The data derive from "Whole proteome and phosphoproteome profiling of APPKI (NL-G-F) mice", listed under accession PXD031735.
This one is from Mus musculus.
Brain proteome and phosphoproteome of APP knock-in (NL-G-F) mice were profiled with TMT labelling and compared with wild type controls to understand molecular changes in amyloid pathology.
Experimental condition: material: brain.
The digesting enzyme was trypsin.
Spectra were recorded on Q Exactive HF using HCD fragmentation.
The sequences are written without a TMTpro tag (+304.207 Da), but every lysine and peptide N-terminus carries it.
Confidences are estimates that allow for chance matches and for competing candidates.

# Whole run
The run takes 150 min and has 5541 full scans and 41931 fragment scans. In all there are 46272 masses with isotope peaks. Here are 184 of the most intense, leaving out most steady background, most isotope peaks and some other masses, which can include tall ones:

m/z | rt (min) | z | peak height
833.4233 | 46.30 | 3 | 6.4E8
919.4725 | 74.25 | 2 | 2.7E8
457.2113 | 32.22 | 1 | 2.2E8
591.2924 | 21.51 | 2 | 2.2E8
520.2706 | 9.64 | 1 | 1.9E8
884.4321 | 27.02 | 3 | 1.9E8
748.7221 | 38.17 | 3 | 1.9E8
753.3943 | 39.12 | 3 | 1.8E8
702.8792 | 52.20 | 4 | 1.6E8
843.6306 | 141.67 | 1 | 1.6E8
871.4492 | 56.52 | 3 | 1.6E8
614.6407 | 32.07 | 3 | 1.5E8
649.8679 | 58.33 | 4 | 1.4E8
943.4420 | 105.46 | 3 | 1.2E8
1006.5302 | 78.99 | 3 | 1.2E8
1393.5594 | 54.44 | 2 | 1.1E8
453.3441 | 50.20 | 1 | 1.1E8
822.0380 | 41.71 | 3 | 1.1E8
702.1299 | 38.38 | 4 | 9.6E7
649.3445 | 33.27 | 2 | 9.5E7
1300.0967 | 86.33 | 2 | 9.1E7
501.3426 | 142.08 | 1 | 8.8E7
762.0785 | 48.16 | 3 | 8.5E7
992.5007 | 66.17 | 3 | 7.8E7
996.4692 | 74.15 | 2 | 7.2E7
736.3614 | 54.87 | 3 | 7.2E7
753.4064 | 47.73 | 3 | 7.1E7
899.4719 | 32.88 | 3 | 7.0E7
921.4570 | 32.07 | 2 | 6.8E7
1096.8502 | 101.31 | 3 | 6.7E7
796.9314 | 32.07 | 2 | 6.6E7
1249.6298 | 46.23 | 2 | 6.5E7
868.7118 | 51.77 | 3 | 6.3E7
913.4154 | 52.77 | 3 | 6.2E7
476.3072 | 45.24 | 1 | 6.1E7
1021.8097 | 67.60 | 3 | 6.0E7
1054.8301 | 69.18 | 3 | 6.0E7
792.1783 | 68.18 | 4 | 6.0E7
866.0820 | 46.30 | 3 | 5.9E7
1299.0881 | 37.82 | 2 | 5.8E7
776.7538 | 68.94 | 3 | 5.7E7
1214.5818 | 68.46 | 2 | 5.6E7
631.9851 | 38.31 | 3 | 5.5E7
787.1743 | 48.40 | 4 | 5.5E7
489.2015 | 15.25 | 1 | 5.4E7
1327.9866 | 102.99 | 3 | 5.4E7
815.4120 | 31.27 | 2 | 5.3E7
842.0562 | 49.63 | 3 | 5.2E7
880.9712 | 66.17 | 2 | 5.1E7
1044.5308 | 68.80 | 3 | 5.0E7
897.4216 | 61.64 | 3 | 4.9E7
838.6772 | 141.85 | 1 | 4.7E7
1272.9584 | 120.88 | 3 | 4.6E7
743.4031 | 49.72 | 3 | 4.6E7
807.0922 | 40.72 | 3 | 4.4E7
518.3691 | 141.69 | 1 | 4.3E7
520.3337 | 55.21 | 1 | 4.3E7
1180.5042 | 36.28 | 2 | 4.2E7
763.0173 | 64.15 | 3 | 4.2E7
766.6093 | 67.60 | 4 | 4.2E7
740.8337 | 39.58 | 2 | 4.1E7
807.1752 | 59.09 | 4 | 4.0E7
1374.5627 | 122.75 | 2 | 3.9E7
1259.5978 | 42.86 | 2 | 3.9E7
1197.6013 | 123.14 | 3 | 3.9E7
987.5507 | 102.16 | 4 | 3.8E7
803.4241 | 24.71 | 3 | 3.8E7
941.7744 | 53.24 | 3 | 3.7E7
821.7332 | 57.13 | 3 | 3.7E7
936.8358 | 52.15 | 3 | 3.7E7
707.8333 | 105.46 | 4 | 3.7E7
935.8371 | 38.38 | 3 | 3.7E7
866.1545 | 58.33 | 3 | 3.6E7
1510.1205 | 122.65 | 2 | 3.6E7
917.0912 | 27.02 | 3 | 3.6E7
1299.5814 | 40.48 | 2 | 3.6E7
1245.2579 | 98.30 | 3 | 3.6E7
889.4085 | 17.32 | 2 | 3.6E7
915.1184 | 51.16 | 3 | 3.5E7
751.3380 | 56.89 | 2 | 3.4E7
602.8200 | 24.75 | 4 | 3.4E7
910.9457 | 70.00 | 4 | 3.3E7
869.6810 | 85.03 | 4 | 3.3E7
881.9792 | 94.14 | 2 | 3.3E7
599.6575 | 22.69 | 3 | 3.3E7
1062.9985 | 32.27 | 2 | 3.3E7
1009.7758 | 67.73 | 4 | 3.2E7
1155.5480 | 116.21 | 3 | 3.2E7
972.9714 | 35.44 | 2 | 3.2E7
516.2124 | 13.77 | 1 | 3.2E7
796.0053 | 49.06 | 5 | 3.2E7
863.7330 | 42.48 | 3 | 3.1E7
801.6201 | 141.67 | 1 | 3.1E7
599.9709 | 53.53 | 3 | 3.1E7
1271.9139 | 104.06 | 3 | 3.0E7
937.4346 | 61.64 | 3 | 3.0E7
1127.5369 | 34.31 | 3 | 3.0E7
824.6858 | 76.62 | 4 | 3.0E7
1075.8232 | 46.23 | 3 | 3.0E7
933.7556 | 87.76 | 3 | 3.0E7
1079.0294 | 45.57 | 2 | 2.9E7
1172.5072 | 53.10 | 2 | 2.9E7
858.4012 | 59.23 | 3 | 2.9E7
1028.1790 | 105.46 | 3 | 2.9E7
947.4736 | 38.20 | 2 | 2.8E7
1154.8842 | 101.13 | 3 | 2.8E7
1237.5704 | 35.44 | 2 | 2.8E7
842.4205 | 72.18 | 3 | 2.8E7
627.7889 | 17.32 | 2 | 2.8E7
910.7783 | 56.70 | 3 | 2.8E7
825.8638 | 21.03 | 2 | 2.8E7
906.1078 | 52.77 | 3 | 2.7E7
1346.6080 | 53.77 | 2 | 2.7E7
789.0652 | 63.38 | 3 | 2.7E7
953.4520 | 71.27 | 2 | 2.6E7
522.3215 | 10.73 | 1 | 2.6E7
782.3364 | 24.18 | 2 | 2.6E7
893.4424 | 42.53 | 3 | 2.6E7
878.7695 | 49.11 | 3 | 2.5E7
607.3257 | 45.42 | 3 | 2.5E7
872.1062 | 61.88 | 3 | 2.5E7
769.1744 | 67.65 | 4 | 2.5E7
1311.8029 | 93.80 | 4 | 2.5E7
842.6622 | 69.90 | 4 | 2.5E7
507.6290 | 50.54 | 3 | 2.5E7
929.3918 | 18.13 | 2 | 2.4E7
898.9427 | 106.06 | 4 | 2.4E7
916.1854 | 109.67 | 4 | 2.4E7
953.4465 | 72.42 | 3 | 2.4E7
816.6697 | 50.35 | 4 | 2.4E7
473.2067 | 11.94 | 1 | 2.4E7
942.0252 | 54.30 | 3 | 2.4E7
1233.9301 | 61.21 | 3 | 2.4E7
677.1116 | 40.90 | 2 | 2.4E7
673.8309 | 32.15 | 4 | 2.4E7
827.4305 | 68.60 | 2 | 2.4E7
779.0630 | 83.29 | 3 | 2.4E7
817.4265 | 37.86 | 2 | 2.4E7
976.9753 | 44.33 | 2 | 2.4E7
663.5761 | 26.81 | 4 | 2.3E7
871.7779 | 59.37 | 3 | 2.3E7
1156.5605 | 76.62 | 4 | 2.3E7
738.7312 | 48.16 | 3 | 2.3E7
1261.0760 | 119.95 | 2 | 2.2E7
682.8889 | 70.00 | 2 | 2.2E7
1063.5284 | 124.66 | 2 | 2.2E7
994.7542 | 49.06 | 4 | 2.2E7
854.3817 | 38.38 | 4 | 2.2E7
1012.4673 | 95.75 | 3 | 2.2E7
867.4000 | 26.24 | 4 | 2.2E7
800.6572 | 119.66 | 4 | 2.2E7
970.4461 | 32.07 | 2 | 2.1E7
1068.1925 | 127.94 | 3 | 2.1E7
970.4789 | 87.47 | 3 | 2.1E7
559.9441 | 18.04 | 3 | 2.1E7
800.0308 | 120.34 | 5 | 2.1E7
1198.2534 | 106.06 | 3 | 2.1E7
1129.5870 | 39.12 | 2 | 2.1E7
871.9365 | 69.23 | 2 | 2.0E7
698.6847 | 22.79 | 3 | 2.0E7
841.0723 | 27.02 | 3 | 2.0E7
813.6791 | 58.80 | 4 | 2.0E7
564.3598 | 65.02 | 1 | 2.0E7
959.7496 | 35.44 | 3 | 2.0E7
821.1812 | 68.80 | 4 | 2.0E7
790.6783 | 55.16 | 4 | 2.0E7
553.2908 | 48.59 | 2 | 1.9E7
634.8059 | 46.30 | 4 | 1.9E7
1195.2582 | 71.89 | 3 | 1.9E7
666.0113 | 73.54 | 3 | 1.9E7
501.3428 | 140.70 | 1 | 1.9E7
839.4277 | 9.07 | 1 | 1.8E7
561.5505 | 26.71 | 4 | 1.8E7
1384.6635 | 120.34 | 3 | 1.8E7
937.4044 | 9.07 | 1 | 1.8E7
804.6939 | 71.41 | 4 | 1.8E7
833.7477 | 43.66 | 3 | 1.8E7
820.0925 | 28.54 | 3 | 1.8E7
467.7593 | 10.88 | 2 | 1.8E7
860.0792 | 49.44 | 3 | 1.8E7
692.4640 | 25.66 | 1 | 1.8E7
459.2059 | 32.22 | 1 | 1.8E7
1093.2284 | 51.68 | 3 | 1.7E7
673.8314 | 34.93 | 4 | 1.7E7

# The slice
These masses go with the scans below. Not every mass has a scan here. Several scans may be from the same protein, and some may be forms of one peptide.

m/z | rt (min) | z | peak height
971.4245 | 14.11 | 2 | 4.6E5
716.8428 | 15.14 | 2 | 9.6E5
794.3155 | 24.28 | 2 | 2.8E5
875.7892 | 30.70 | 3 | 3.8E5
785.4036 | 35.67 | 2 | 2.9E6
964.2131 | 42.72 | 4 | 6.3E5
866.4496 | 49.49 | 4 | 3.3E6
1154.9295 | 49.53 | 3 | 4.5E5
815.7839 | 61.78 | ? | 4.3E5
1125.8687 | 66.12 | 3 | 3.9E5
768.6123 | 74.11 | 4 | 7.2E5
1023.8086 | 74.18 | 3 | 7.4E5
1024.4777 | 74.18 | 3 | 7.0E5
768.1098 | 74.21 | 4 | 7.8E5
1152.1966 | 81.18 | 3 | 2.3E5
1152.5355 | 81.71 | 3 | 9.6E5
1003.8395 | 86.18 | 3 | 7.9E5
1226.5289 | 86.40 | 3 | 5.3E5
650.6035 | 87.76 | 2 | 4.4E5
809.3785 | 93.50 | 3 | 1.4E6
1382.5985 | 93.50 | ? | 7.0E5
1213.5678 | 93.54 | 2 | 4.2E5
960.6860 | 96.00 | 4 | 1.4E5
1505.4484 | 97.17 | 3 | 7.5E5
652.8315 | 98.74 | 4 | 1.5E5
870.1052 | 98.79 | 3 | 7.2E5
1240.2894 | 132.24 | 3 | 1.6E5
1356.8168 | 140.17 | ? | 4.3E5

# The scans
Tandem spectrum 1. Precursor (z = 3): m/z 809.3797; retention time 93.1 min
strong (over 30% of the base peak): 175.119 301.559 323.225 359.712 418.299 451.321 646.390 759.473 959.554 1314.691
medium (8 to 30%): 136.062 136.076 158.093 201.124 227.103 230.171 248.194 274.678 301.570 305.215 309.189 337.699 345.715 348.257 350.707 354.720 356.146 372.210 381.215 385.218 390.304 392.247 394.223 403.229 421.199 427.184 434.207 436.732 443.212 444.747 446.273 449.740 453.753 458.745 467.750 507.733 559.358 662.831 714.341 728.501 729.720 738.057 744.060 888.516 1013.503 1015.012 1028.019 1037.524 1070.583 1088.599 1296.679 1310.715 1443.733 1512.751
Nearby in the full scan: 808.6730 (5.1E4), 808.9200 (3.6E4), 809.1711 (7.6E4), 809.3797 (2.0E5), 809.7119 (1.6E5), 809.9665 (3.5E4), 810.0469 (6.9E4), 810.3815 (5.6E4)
Peak labels:
  158.09 y1-NH3+
  175.12 y1+
  201.12 int. LS
  227.10 int. EP
  274.68 b2++
  305.22 tag ion
  309.19 b3-H3PO4++
  356.15 int. EPE
  359.71 b4-H3PO4++
  392.25 b1+
  427.18 int. PEEA
  443.21 b5-H3PO4++
  446.27 y4+
  507.73 b6-H3PO4++
  559.36 y5+
  646.39 y6+
  759.47 y7+
  888.52 y8+
  959.55 y9+
  1070.58 y10-H2O+
  1088.60 y10+
  1296.68 y12-H2O+
  1314.69 y12+
  1443.73 y13+
  1512.75 y14-H3PO4+
Potential peptides: {"SRS[Phospho]TS[Phospho]EPEEAELSLSLAR": "80%", "SRST[Phospho]S[Phospho]EPEEAELSLSLAR": "15%"}
From: LysM and putative peptidoglycan-binding domain-containing protein 2 (Lysmd2, Q9D7V2)

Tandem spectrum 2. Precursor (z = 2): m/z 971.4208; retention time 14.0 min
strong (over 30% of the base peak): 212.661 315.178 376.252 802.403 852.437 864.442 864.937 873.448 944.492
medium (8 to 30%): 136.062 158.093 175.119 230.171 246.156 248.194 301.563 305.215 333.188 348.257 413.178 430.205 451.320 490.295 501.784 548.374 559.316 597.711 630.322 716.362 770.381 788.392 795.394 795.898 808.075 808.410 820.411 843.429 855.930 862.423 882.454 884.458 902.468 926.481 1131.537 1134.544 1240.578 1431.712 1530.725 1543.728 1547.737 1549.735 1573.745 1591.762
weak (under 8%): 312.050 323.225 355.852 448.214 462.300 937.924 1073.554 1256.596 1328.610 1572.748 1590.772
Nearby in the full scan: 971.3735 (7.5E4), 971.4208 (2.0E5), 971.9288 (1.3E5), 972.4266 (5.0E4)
Peak labels:
  158.09 y1-NH3+
  175.12 y1+
  246.16 y2+
  305.22 tag ion
  315.18 y3-H3PO4+
  348.26 a1+
  376.25 b1+
  430.21 y4-H3PO4+
  462.30 a2+
  490.30 b2+
  559.32 b3-H3PO4+
  716.36 b11-H3PO4++
  802.40 b5-H3PO4+
  944.49 y9-H3PO4+
  1073.55 b8-H3PO4+
  1431.71 b11-H3PO4+
Potential peptides: {"ANS[Phospho]QDSLASRDS[Phospho]AR": "70%", "ANS[Phospho]QDSLAS[Phospho]RDSAR": "25%"}
From: Microtubule-associated protein 1S (Map1s, Q8C052)

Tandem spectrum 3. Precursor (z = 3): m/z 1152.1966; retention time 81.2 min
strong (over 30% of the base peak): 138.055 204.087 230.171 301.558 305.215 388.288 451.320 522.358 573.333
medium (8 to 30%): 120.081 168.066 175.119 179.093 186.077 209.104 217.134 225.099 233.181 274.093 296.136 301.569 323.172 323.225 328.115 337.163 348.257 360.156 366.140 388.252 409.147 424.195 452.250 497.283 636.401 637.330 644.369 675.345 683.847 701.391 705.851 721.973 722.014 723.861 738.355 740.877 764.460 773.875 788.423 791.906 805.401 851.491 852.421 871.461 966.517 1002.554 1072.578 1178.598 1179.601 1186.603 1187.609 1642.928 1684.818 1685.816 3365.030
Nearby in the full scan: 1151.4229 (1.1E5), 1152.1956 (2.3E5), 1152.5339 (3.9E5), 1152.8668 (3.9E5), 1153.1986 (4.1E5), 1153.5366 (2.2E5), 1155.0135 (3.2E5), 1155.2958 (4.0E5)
Peak labels:
  120.08 immonium F
  296.14 int. SHA
  305.22 tag ion
  328.12 int. PDD
  337.16 int. HAQ
  360.16 int. PFD
  424.20 int. SHAQ
  451.32 y1+
  452.25 b1+
  522.36 y2+
  573.33 b3-CH4SO+
  636.40 y3+
  637.33 b3+
  644.37 b4-CH4SO+
  701.39 b5-CH4SO+
  764.46 y4+
  788.42 b6-CH4SO+
  851.49 y5+
  852.42 b6+
  966.52 y6+
  1178.60 y8+
  1684.82 y12+
  1685.82 y12+ 13C
Potential peptides: {"M[Oxidation]GQAGST[Phospho]ISNSHAQPFDFPDDSQNAK": "45%", "M[Oxidation]GQAGSTIS[Phospho]NSHAQPFDFPDDSQNAK": "20%", "M[Oxidation]GQAGSTISNS[Phospho]HAQPFDFPDDSQNAK": "20%"}
From: Gap junction alpha-1 protein (Gja1, P23242)

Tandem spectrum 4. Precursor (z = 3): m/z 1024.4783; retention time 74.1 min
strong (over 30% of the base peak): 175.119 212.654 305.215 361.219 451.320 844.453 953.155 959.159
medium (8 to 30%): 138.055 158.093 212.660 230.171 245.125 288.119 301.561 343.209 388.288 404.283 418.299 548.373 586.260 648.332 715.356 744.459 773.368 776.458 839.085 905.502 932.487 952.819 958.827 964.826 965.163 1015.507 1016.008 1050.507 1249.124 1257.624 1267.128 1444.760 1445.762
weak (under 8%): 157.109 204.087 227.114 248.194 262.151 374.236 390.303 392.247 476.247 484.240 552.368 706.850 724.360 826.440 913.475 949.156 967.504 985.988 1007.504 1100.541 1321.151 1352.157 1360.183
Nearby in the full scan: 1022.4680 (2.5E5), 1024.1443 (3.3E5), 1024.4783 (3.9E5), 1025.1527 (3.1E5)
Peak labels:
  157.11 y1-H2O+
  158.09 y1-NH3+
  175.12 y1+
  245.13 y2-NH3+
  262.15 y2+
  288.12 int. TAD
  305.22 tag ion
  343.21 y3-H2O+
  361.22 y3+
  390.30 a1+
  418.30 b1+
  476.25 y4+
  484.24 int. PVTAD
  648.33 y6+
  715.36 y14-H3PO4++
  776.46 b4+
  826.44 y8-H2O+
  844.45 y8+
  905.50 b5+
  913.48 y9-H3PO4+
  1444.76 b10-H3PO4+
  1445.76 b10-H3PO4+ 13C
Potential peptides: {"ISRDELS[Phospho]LEDSSRGES[Phospho]PVTADVSR selected as M+2": "85%"}
From: Stromal interaction molecule 2 (Stim2, P83093)

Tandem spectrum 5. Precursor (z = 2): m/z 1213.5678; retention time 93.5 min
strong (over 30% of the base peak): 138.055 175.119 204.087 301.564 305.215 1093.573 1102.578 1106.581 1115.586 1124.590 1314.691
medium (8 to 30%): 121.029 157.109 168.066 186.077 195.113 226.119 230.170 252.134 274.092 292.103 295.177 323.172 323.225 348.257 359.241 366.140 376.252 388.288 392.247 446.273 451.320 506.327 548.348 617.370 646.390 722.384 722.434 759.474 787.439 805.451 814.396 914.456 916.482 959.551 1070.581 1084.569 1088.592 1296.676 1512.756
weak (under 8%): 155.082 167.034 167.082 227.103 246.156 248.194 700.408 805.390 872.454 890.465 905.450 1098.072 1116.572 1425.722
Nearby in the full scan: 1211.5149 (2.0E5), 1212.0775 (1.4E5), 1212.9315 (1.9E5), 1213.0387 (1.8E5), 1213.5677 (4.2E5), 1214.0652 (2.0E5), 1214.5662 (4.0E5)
Peak labels:
  157.11 y1-H2O+
  175.12 y1+
  246.16 y2+
  305.22 tag ion
  359.24 y3+
  392.25 b1+
  446.27 y4+
  548.35 b2+
  617.37 b3-H3PO4+
  646.39 y6+
  759.47 y7+
  959.55 y9+
  1070.58 y10-H2O+
  1088.59 y10+
  1296.68 y12-H2O+
  1314.69 y12+
  1425.72 y13-H2O+
  1512.76 y14-H3PO4+
Potential peptides: {"SRS[Phospho]TS[Phospho]EPEEAELSLSLAR": "80%", "SRST[Phospho]S[Phospho]EPEEAELSLSLAR": "15%"}
From: LysM and putative peptidoglycan-binding domain-containing protein 2 (Lysmd2, Q9D7V2)

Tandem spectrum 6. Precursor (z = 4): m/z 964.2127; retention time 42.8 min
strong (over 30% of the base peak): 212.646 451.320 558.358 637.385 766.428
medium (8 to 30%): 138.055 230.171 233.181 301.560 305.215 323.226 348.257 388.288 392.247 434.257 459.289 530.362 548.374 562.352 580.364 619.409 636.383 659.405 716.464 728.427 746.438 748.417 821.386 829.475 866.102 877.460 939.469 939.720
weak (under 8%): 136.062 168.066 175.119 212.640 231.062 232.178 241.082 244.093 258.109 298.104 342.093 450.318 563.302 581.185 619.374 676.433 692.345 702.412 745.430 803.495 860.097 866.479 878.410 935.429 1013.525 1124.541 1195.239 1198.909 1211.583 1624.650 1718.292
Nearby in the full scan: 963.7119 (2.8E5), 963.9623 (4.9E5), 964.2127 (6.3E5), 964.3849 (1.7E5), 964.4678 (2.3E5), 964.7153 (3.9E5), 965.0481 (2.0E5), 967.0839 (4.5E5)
Peak labels:
  305.22 tag ion
  434.26 b1+
  451.32 y1+
  562.35 y4-H2O++
  563.30 b2+
  692.35 b3+
  821.39 b4+
  878.41 b5+
  935.43 b6+
Potential peptides: {"EEEEGGEGEEEDTKES[Phospho]EEEEKK selected as M+2": "50%", "EEEEGGEGEEEDT[Phospho]KESEEEEKK selected as M+2": "30%"}
From: Neurofilament light polypeptide (Nefl, P08551)

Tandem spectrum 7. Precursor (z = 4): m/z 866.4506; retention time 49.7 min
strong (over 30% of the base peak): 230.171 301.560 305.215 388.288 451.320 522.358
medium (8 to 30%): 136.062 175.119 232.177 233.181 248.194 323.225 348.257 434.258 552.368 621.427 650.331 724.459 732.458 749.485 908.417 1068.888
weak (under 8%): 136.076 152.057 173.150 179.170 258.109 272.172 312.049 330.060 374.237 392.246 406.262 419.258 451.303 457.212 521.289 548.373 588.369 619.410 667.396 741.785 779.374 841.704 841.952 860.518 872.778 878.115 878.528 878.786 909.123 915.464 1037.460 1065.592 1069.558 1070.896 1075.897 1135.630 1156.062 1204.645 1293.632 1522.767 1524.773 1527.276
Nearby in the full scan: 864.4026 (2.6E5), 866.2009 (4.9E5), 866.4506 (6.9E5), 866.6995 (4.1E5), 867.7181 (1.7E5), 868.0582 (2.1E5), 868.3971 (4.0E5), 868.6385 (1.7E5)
Peak labels:
  258.11 int. EQ
  305.22 tag ion
  406.26 a1+
  434.26 b1+
  451.32 y1+
  521.29 b2+
  522.36 y2+
  621.43 y3+
  650.33 b3+
  732.46 y4-NH3+
  749.49 y4+
  779.37 b4+
  841.70 precursor-H3PO4++++
  841.95 precursor-H3PO4++++ 13C
  860.52 y5-H2O+
  878.53 y5+
  908.42 b5+
  1037.46 b6+
  1135.63 y8+
  1204.65 y9-H3PO4+
Potential peptides: {"ESEEEEKKEES[Phospho]AGEEQVAK selected as M+1": "99%"}
From: Neurofilament light polypeptide (Nefl, P08551)

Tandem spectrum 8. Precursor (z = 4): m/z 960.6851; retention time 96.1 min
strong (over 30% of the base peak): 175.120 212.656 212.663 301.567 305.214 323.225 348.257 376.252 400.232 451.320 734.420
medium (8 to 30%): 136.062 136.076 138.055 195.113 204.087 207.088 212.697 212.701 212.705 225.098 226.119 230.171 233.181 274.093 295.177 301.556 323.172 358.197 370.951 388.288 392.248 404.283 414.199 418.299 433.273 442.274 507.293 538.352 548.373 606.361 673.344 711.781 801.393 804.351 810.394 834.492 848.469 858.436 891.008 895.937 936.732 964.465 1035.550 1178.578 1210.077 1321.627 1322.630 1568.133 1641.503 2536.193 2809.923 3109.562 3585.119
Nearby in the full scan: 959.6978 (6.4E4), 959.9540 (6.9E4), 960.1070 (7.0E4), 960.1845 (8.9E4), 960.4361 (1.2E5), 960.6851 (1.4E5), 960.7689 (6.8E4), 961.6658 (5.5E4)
Peak labels:
  136.08 immonium Y
  175.12 y1+
  305.21 tag ion
  348.26 a1+
  376.25 b1+
  400.23 y3+
  507.29 b2+
  606.36 b3+
  673.34 y6-H3PO4+
  734.42 b4+
  810.39 b12++
  964.47 y8-H3PO4+
  1035.55 b7+
  1321.63 y13-H3PO4+
  1322.63 y13-H3PO4+ 13C
Potential peptides: {"AMVQVSDQTMHSIPTS[Phospho]PSHGSAAAYQGFS[Phospho]PQR selected as M+2": "50%", "AMVQVSDQTMHSIPTSPS[Phospho]HGSAAAYQGFS[Phospho]PQR selected as M+2": "20%", "AMVQVSDQTMHSIPT[Phospho]SPSHGSAAAYQGFS[Phospho]PQR selected as M+2": "10%"}
From: Pleckstrin homology domain containing, family A member 5 (Plekha5, E9Q6H8)

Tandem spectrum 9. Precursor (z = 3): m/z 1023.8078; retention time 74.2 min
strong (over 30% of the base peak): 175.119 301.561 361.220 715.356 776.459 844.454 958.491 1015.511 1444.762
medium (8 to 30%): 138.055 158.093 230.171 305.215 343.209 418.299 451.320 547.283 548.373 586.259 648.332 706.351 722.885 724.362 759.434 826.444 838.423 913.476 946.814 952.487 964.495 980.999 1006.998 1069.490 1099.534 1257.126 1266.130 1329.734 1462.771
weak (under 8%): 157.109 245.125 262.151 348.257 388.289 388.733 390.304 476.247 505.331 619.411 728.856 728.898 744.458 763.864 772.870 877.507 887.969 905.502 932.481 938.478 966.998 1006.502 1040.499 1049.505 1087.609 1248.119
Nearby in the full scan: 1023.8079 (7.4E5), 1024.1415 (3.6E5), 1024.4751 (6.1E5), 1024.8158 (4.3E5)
Peak labels:
  157.11 y1-H2O+
  158.09 y1-NH3+
  175.12 y1+
  245.13 y2-NH3+
  262.15 y2+
  305.22 tag ion
  343.21 y3-H2O+
  361.22 y3+
  388.73 b4++
  390.30 a1+
  418.30 b1+
  476.25 y4+
  505.33 b2+
  547.28 y5+
  648.33 y6+
  715.36 y14-H3PO4++
  722.89 b10-H3PO4++
  759.43 b4-NH3+
  772.87 y15-H3PO4++
  776.46 b4+
  826.44 y8-H2O+
  844.45 y8+
  877.51 a5+
  887.97 b13-H3PO4++
  905.50 b5+
  913.48 y9-H3PO4+
  981.00 b15-H3PO4++
  1087.61 b7-H3PO4+
  1099.53 y11-H3PO4+
  1329.73 b9-H3PO4+
  1444.76 b10-H3PO4+
Potential peptides: {"ISRDELS[Phospho]LEDSSRGES[Phospho]PVTADVSR": "99%"}
From: Stromal interaction molecule 2 (Stim2, P83093)

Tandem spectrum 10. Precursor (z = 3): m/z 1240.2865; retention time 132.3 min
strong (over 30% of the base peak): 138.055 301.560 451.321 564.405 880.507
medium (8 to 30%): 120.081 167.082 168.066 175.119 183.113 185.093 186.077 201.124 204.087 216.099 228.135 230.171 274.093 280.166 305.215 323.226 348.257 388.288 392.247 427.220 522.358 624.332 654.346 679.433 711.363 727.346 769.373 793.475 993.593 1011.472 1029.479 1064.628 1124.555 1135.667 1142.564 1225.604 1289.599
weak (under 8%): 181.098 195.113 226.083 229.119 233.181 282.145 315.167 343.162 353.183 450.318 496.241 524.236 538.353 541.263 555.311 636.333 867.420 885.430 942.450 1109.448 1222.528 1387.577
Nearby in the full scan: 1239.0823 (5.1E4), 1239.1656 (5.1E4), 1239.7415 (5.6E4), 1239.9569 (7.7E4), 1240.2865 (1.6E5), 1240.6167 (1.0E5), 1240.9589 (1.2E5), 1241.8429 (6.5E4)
Peak labels:
  167.08 int. PS-H2O
  183.11 int. SL-H2O
  185.09 int. PS
  201.12 int. SL
  216.10 int. SQ
  228.14 int. NL
  229.12 int. LD
  305.22 tag ion
  315.17 int. SQV
  343.16 int. NLD
  392.25 b1+
  427.22 int. PSLE
  451.32 y1+
  541.26 int. PSLEN
  555.31 b2+
  564.41 y2+
  624.33 b3-H3PO4+
  654.35 int. PSLENL
  679.43 y3+
  711.36 b4-H3PO4+
  793.48 y4+
  880.51 y5+
  885.43 b6-H3PO4+
  942.45 b7-H3PO4+
  993.59 y6+
  1029.48 b8-H3PO4+
  1064.63 y7+
  1109.45 b8-H2O+
  1135.67 y8+
  1142.56 b9-H3PO4+
  1222.53 b9-H2O+
  1289.60 b10-H3PO4+
  1387.58 b10+
Potential peptides: {"SYS[Phospho]SSSGSLM[Oxidation]PSLENLDLSQVAAISNDLK selected as M+1": "45%", "SYSS[Phospho]SSGSLM[Oxidation]PSLENLDLSQVAAISNDLK selected as M+1": "20%", "SYSSS[Phospho]SGSLM[Oxidation]PSLENLDLSQVAAISNDLK selected as M+1": "15%", "SYSSSS[Phospho]GSLM[Oxidation]PSLENLDLSQVAAISNDLK selected as M+1": "10%"}
From: Neurofilament light polypeptide (Nefl, P08551)

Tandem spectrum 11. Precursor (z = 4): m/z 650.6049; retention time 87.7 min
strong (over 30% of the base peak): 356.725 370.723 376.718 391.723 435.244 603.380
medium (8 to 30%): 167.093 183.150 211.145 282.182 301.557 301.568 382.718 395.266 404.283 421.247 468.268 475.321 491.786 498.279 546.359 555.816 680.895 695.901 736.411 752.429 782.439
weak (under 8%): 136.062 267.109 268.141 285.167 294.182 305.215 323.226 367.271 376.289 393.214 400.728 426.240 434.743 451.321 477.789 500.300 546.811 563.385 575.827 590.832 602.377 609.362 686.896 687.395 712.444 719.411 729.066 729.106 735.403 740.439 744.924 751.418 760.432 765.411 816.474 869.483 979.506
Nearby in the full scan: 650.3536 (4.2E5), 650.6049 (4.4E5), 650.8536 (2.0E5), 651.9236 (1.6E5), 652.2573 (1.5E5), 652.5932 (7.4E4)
Peak labels:
  183.15 int. PL-CO
  211.15 int. PL
  267.11 int. HE
  282.18 int. PLA
  285.17 int. QR
  305.22 tag ion
  370.72 b5++
  376.29 a1+
  395.27 int. PLAI
  404.28 b1+
  426.24 b6-H2O++
  435.24 b6++
  475.32 b2+
  491.79 b7++
  546.36 b3+
  546.81 b8-H2O++
  555.82 b8++
  603.38 b4+
  609.36 int. PLAIVD
  687.40 b11-H2O++
  712.44 a5+
  740.44 b5+
  869.48 b6+
Potential peptides: {"VAAGHELQPLAIVDQRPS[Phospho]SRA": "30%", "VAAGHELQPLAIVDQRPSS[Phospho]RA": "25%"}
From: Gap junction alpha-1 protein (Gja1, P23242), if the peptide is right

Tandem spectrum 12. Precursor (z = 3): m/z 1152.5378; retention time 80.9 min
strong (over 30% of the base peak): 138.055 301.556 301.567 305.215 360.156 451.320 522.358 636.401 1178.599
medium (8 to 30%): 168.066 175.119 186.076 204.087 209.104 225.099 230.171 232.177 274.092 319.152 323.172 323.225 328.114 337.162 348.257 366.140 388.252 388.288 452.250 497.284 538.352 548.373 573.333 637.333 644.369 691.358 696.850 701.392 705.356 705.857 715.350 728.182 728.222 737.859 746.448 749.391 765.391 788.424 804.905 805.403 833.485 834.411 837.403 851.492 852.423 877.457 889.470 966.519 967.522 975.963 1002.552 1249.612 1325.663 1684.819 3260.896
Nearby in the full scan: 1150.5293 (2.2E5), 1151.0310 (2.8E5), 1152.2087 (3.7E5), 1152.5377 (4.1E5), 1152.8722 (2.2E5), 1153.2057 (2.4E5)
Peak labels:
  305.22 tag ion
  328.11 int. PDD
  337.16 int. HAQ
  360.16 int. PFD
  451.32 y1+
  452.25 b1+
  522.36 y2+
  573.33 b3-CH4SO+
  636.40 y3+
  637.33 b3+
  644.37 b4-CH4SO+
  701.39 b5-CH4SO+
  746.45 y4-H2O+
  765.39 b5+
  788.42 b6-CH4SO+
  833.49 y5-H2O+
  834.41 b6-H2O+
  851.49 y5+
  852.42 b6+
  966.52 y6+
  967.52 y6+ 13C
  1178.60 y8+
  1249.61 b10-H3PO4+
  1325.66 y9+
  1684.82 y12+
Potential peptides: {"M[Oxidation]GQAGST[Phospho]ISNSHAQPFDFPDDSQNAK selected as M+1": "50%", "M[Oxidation]GQAGSTIS[Phospho]NSHAQPFDFPDDSQNAK selected as M+1": "25%", "M[Oxidation]GQAGSTISNS[Phospho]HAQPFDFPDDSQNAK selected as M+1": "10%", "M[Oxidation]GQAGST[Phospho]ISN[Deamidated]SHAQPFDFPDDSQNAK": "5%"}
From: Gap junction alpha-1 protein (Gja1, P23242)

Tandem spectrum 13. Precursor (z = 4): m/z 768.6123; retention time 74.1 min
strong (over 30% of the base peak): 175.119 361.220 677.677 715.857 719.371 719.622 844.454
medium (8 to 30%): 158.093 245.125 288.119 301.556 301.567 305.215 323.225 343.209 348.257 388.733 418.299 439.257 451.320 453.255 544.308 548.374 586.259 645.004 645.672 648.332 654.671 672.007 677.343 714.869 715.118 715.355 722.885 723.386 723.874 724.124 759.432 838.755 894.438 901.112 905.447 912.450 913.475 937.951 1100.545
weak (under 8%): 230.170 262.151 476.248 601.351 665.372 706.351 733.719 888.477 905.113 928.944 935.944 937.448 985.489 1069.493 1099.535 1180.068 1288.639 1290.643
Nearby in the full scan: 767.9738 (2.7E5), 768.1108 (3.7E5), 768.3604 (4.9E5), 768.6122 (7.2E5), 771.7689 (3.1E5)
Peak labels:
  158.09 y1-NH3+
  175.12 y1+
  245.13 y2-NH3+
  262.15 y2+
  288.12 int. TAD
  305.22 tag ion
  343.21 y3-H2O+
  361.22 y3+
  388.73 b4++
  418.30 b1+
  453.26 b5++
  476.25 y4+
  544.31 b7-H3PO4++
  648.33 y6+
  665.37 b9-H3PO4++
  715.36 y14-H3PO4++
  715.86 y14-H3PO4++ 13C
  722.89 b10-H3PO4++
  723.39 b10-H3PO4++ 13C
  759.43 b4-NH3+
  844.45 y8+
  888.48 b5-NH3+
  913.48 y9-H3PO4+
  1099.54 y11-H3PO4+
  1100.55 y11-H3PO4+ 13C
Potential peptides: {"ISRDELS[Phospho]LEDSSRGES[Phospho]PVTADVSR selected as M+2": "95%"}
From: Stromal interaction molecule 2 (Stim2, P83093)

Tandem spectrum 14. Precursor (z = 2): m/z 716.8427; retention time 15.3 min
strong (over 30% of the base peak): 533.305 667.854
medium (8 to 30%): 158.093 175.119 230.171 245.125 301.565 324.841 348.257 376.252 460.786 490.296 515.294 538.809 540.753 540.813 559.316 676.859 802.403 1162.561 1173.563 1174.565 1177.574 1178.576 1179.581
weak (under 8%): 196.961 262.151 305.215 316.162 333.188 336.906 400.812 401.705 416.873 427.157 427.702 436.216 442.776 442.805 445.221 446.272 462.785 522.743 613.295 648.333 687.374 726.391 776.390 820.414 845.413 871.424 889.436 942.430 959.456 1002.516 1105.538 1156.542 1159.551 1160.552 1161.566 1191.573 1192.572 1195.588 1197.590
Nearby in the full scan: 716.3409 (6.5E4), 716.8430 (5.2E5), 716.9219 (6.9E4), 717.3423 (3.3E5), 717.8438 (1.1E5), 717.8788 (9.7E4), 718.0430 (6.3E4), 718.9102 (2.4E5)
Peak labels:
  158.09 y1-NH3+
  175.12 y1+
  245.13 y2-NH3+
  262.15 y2+
  305.22 tag ion
  316.16 y3-NH3+
  333.19 y3+
  348.26 a1+
  376.25 b1+
  446.27 y4+
  490.30 b2+
  515.29 y5-H2O+
  533.31 y5+
  559.32 b3-H3PO4+
  648.33 y6+
  667.85 precursor-H3PO4++
  687.37 b4-H3PO4+
  776.39 y7+
  802.40 b5-H3PO4+
  845.41 y8-H3PO4+
  889.44 b6-H3PO4+
  959.46 y9-H3PO4+
  1002.52 b7-H3PO4+
Potential peptides: {"ANS[Phospho]QDSLASR": "99%"}
From: Microtubule-associated protein 1S (Map1s, Q8C052)

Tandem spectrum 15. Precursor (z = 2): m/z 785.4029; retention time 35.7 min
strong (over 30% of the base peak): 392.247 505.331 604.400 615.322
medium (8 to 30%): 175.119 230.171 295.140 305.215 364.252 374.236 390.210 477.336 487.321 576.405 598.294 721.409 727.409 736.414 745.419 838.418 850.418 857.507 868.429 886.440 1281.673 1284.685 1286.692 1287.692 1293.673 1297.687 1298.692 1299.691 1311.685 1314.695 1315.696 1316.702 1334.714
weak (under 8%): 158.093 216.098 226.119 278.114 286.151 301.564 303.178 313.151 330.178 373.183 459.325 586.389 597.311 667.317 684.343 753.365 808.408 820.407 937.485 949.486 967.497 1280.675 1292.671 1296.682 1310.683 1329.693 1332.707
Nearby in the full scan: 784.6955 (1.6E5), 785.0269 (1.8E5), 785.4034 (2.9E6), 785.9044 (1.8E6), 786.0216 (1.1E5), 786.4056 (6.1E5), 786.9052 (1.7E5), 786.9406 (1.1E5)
Peak labels:
  158.09 y1-NH3+
  175.12 y1+
  216.10 int. QS
  226.12 int. PQ
  286.15 y2-NH3+
  295.14 int. PQS-H2O
  303.18 y2+
  305.22 tag ion
  313.15 int. PQS
  364.25 a1+
  373.18 y3-NH3+
  390.21 y3+
  392.25 b1+
  477.34 a2+
  487.32 b2-H2O+
  505.33 b2+
  576.41 a3+
  586.39 b3-H2O+
  597.31 y5-H2O+
  598.29 y5-NH3+
  604.40 b3+
  615.32 y5+
  684.34 y6-H3PO4+
  736.41 precursor-H3PO4++
  857.51 b6-H3PO4+
  868.43 y8-H3PO4+
  967.50 y9-H3PO4+
Potential peptides: {"SIVPSS[Phospho]PQSQR": "95%"}
From: Stromal interaction molecule 2 (Stim2, P83093)

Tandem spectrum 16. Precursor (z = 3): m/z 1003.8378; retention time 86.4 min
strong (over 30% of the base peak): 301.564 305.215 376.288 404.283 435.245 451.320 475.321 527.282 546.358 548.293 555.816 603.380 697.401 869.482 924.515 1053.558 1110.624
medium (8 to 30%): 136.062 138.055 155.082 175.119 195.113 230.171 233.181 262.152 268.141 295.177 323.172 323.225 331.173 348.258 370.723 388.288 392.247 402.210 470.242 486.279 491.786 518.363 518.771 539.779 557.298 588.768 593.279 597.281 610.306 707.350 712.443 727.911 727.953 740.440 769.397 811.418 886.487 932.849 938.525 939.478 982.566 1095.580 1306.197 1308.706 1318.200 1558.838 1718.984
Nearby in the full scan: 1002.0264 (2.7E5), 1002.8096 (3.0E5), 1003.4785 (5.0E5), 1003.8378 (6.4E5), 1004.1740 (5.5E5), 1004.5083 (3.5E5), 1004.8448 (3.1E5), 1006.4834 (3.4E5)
Peak labels:
  175.12 y1+
  262.15 y2+
  305.22 tag ion
  323.17 y6-H3PO4++
  331.17 y3-H3PO4+
  370.72 b5++
  376.29 a1+
  402.21 y4-H3PO4+
  404.28 b1+
  435.25 b6++
  475.32 b2+
  491.79 b7++
  518.36 a3+
  546.36 b3+
  555.82 b8++
  597.28 y10-H3PO4++
  603.38 b4+
  712.44 a5+
  740.44 b5+
  869.48 b6+
  982.57 b7+
  1110.62 b8+
  1718.98 b14+
Potential peptides: {"VAAGHELQPLAIVDQRPS[Phospho]SRAS[Phospho]SR": "45%", "VAAGHELQPLAIVDQRPSS[Phospho]RAS[Phospho]SR": "35%", "VAAGHELQPLAIVDQRPS[Phospho]SRASS[Phospho]R": "5%"}
From: Gap junction alpha-1 protein (Gja1, P23242)

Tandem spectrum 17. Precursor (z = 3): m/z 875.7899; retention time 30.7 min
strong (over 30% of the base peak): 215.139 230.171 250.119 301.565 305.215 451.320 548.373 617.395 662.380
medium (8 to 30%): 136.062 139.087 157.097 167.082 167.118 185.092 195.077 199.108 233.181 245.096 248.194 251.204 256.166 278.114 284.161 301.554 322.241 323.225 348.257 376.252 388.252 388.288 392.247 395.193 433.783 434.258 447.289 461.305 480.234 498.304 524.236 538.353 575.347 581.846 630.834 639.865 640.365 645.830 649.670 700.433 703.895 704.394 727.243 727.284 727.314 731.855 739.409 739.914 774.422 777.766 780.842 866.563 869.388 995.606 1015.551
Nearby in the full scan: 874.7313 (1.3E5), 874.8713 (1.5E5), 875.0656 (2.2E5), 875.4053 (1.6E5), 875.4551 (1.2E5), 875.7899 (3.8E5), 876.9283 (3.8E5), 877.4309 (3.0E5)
Peak labels:
  305.22 tag ion
  433.78 b2++
  434.26 b1+
  451.32 y1+
  480.23 y5++
  498.30 b3++
  548.37 y2+
  575.35 b5++
  617.40 y3-H3PO4+
  639.87 b6++
  640.37 b6++ 13C
  703.90 b7++
  704.39 b7++ 13C
  739.41 b8++
  739.91 b8++ 13C
  774.42 b9-NH3++
  866.56 b2+
  995.61 b3+
Potential peptides: {"EKEPGEQASTPM[Oxidation]S[Phospho]PK selected as M+1": "95%"}
From: Huntingtin (Htt, P42859)

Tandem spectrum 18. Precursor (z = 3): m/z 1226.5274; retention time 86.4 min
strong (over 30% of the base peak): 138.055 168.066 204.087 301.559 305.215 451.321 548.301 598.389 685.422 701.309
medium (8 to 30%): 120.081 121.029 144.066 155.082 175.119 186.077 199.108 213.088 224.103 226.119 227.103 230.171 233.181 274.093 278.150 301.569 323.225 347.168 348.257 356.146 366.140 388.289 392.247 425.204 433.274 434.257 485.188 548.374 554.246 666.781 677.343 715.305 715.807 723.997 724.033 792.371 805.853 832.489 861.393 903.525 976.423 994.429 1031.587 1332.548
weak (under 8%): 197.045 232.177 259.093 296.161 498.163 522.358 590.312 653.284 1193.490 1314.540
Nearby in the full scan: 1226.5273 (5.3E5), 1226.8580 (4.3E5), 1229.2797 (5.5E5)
Peak labels:
  120.08 immonium F
  278.15 int. PPT-H2O
  296.16 int. PPT
  305.22 tag ion
  356.15 int. EEP
  425.20 int. PPTE
  433.27 b1+
  451.32 y1+
  485.19 int. EEPE
  548.30 b2+
  554.25 int. PPTEE
  598.39 y2+
  677.34 b3+
  685.42 y3+
  792.37 b4+
  832.49 y4+
  861.39 b5-H2O+
  903.53 y5+
  976.42 b6-H2O+
  994.43 b6+
  1031.59 y7+
Potential peptides: {"QDEDSDS[Phospho]EM[Oxidation]GPPTEEPEEEDGAAFSFK": "65%", "QDEDSDSEM[Oxidation]GPPT[Phospho]EEPEEEDGAAFSFK": "15%", "QDEDS[Phospho]DSEM[Oxidation]GPPTEEPEEEDGAAFSFK": "10%"}
From: Matrix-remodeling-associated protein 7 (Mxra7, Q9CZH7)

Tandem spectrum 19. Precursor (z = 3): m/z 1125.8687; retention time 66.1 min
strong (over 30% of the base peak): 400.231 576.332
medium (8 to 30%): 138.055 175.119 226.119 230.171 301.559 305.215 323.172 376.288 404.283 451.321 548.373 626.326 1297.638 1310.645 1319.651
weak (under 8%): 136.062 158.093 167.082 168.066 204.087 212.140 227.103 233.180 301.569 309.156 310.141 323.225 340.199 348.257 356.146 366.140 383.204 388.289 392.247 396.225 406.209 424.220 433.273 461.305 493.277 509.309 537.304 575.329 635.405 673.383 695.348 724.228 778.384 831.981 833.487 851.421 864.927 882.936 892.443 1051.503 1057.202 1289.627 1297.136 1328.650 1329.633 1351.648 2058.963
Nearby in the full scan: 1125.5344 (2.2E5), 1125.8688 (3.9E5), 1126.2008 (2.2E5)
Peak labels:
  158.09 y1-NH3+
  175.12 y1+
  226.12 int. PQ
  227.10 int. PE
  305.22 tag ion
  310.14 int. DPP
  323.17 int. PPQ
  356.15 int. PEE
  376.29 a1+
  383.20 y3-NH3+
  400.23 y3+
  404.28 b1+
  424.22 int. PPQT
  461.31 b2+
  537.30 int. PPQTL
  576.33 b3+
  626.33 y5+
  673.38 b4+
  695.35 y6-H3PO4+
Potential peptides: {"VGDPPQTLPEEPM[Oxidation]EVQGAERTS[Phospho]PEPQR selected as M+1": "80%"}
From: Large proline-rich protein BAG6 (Bag6, Q9Z1R2), if the peptide is right

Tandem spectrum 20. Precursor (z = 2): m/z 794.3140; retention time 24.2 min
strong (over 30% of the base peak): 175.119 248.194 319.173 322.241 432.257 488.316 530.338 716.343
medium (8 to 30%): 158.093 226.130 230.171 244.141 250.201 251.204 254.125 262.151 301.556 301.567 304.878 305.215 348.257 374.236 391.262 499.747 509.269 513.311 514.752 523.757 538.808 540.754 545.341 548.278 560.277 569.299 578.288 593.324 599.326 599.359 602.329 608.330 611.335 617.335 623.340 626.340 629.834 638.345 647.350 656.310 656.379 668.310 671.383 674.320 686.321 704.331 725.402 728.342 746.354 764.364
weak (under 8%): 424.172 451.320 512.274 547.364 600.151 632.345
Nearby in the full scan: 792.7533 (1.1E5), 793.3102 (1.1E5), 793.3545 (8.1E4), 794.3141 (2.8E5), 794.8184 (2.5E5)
Peak labels: no ion series assigned
Potential peptides: unknown

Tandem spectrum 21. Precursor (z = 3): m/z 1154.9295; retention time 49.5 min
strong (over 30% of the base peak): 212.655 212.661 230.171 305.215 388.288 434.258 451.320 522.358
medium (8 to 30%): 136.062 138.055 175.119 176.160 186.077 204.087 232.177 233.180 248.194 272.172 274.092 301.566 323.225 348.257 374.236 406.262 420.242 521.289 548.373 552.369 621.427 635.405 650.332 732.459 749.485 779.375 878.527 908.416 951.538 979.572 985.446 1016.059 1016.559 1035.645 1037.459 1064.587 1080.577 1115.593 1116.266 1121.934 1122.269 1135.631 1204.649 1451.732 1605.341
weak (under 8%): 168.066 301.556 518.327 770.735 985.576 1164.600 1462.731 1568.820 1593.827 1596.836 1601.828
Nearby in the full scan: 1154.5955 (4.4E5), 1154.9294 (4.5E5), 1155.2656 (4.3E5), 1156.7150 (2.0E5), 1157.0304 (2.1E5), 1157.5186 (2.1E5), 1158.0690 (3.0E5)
Peak labels:
  305.22 tag ion
  406.26 a1+
  434.26 b1+
  451.32 y1+
  521.29 b2+
  522.36 y2+
  621.43 y3+
  650.33 b3+
  732.46 y4-NH3+
  749.49 y4+
  779.38 b4+
  878.53 y5+
  908.42 b5+
  951.54 b8++
  1016.06 b9++
  1016.56 b9++ 13C
  1037.46 b6+
  1064.59 y7+
  1080.58 b10++
  1121.93 precursor-H3PO4+++
  1122.27 precursor-H3PO4+++ 13C
  1135.63 y8+
  1204.65 y9-H3PO4+
  1462.73 y11-H3PO4+
Potential peptides: {"ESEEEEKKEES[Phospho]AGEEQVAK selected as M+1": "99%"}
From: Neurofilament light polypeptide (Nefl, P08551)

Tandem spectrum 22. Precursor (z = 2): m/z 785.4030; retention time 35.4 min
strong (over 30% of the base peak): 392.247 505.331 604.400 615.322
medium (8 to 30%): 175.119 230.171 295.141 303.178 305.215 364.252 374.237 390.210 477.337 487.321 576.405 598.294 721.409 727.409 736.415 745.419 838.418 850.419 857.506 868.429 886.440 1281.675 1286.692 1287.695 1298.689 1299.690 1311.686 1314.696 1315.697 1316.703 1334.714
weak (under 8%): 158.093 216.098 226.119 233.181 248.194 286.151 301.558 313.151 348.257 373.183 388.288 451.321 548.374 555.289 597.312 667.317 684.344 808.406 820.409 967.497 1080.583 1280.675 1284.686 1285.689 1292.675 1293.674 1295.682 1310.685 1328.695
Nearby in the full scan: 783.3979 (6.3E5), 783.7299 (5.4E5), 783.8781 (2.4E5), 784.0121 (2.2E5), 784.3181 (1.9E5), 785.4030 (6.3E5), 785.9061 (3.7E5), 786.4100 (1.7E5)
The same precursor as scan 15 and at about the same time. Shared peaks include scan 15's b1+, b2+, b3+, y1+, y2+, y3+ and y5+.
Peak labels:
  158.09 y1-NH3+
  175.12 y1+
  216.10 int. QS
  226.12 int. PQ
  286.15 y2-NH3+
  295.14 int. PQS-H2O
  303.18 y2+
  305.22 tag ion
  313.15 int. PQS
  364.25 a1+
  373.18 y3-NH3+
  390.21 y3+
  392.25 b1+
  477.34 a2+
  487.32 b2-H2O+
  505.33 b2+
  576.41 a3+
  597.31 y5-H2O+
  598.29 y5-NH3+
  604.40 b3+
  615.32 y5+
  684.34 y6-H3PO4+
  736.42 precursor-H3PO4++
  857.51 b6-H3PO4+
  868.43 y8-H3PO4+
  967.50 y9-H3PO4+
  1080.58 y10-H3PO4+
Potential peptides: {"SIVPSS[Phospho]PQSQR": "95%"}
From: Stromal interaction molecule 2 (Stim2, P83093)

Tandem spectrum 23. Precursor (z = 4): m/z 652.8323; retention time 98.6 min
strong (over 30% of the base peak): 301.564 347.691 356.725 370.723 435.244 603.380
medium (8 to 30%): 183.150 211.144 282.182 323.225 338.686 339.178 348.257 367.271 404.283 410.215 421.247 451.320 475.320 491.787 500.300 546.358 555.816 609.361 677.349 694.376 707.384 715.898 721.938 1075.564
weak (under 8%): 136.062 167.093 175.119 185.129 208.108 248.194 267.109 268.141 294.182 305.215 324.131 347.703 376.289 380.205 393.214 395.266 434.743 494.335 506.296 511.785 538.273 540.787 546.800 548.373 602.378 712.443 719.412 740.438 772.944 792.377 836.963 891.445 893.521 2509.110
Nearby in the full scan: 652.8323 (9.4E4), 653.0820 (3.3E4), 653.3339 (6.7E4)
Peak labels:
  175.12 y1+
  282.18 int. PLA
  305.22 tag ion
  324.13 int. GHE
  370.72 b5++
  376.29 a1+
  395.27 int. PLAI
  404.28 b1+
  435.24 b6++
  475.32 b2+
  491.79 b7++
  494.34 int. PLAIV
  546.36 b3+
  555.82 b8++
  603.38 b4+
  609.36 int. PLAIVD
  712.44 a5+
  740.44 b5+
Potential peptides: {"VAAGHELQPLAIVDQRPS[Phospho]S[Phospho]R": "90%"}
From: Gap junction alpha-1 protein (Gja1, P23242)

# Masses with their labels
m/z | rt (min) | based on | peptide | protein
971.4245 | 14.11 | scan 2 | ANS[Phospho]QDSLASRDS[Phospho]AR (site uncertain) | Map1s
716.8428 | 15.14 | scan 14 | ANS[Phospho]QDSLASR | Map1s
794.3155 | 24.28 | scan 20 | not assigned | -
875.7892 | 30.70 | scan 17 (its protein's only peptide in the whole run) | EKEPGEQASTPM[Oxidation]S[Phospho]PK selected as M+1 | Htt (rests on one peptide)
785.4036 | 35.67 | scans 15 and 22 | SIVPSS[Phospho]PQSQR | Stim2
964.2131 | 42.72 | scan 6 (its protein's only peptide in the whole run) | EEEEGGEGEEEDTKES[Phospho]EEEEKK selected as M+2 (site uncertain) | Nefl (rests on one peptide)
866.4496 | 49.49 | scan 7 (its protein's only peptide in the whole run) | ESEEEEKKEES[Phospho]AGEEQVAK selected as M+1 | Nefl (rests on one peptide)
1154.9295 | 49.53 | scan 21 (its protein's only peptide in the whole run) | ESEEEEKKEES[Phospho]AGEEQVAK selected as M+1 | Nefl (rests on one peptide)
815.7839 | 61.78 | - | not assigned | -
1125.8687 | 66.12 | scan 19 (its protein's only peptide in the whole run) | VGDPPQTLPEEPM[Oxidation]EVQGAERTS[Phospho]PEPQR selected as M+1 (uncertain) | Bag6, if the peptide is right (rests on one peptide)
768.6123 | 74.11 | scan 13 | ISRDELS[Phospho]LEDSSRGES[Phospho]PVTADVSR selected as M+2 | Stim2
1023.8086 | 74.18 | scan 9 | ISRDELS[Phospho]LEDSSRGES[Phospho]PVTADVSR | Stim2
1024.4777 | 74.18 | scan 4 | ISRDELS[Phospho]LEDSSRGES[Phospho]PVTADVSR selected as M+2 | Stim2
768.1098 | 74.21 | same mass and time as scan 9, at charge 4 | ISRDELS[Phospho]LEDSSRGES[Phospho]PVTADVSR | Stim2
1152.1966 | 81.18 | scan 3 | M[Oxidation]GQAGST[Phospho]ISNSHAQPFDFPDDSQNAK (site uncertain) | Gja1
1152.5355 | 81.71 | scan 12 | M[Oxidation]GQAGST[Phospho]ISNSHAQPFDFPDDSQNAK selected as M+1 (modification uncertain) | Gja1
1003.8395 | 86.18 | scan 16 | VAAGHELQPLAIVDQRPS[Phospho]SRAS[Phospho]SR (site uncertain) | Gja1
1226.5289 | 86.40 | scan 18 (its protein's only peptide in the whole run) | QDEDSDS[Phospho]EM[Oxidation]GPPTEEPEEEDGAAFSFK (site uncertain) | Mxra7 (rests on one peptide)
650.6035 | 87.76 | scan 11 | VAAGHELQPLAIVDQRPS[Phospho]SRA (only a guess) | Gja1, if the peptide is right
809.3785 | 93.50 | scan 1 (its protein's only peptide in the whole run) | SRS[Phospho]TS[Phospho]EPEEAELSLSLAR (site uncertain) | Lysmd2 (rests on one peptide)
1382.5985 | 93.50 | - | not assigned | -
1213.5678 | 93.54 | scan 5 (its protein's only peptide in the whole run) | SRS[Phospho]TS[Phospho]EPEEAELSLSLAR (site uncertain) | Lysmd2 (rests on one peptide)
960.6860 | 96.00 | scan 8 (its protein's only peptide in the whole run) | AMVQVSDQTMHSIPTS[Phospho]PSHGSAAAYQGFS[Phospho]PQR selected as M+2 (site uncertain) | Plekha5 (rests on one peptide)
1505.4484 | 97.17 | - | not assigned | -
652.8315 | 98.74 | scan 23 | VAAGHELQPLAIVDQRPS[Phospho]S[Phospho]R | Gja1
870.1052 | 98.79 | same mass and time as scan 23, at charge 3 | VAAGHELQPLAIVDQRPS[Phospho]S[Phospho]R | Gja1
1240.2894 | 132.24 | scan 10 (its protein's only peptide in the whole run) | SYS[Phospho]SSSGSLM[Oxidation]PSLENLDLSQVAAISNDLK selected as M+1 (site uncertain) | Nefl (rests on one peptide)
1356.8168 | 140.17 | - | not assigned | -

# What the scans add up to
- Scans 2 and 14: 2 peptides of Microtubule-associated protein 1S (Map1s, Q8C052). These scans cover residues 460-473 of its 973 residues.
- Scans 3, 12, 16 and 23: 3 peptides of Gap junction alpha-1 protein (Gja1, P23242). These scans cover residues 320-345 and 347-370 of its 382 residues. Scan 11 may belong here too.
- Scans 4, 9, 13, 15 and 22: 2 peptides of Stromal interaction molecule 2 (Stim2, P83093). These scans cover residues 518-528 and 625-648 of its 746 residues.
- Scans 6, 7, 10 and 21: 3 peptides of Neurofilament light polypeptide (Nefl, P08551). These scans cover residues 56-84 and 508-540 of its 543 residues.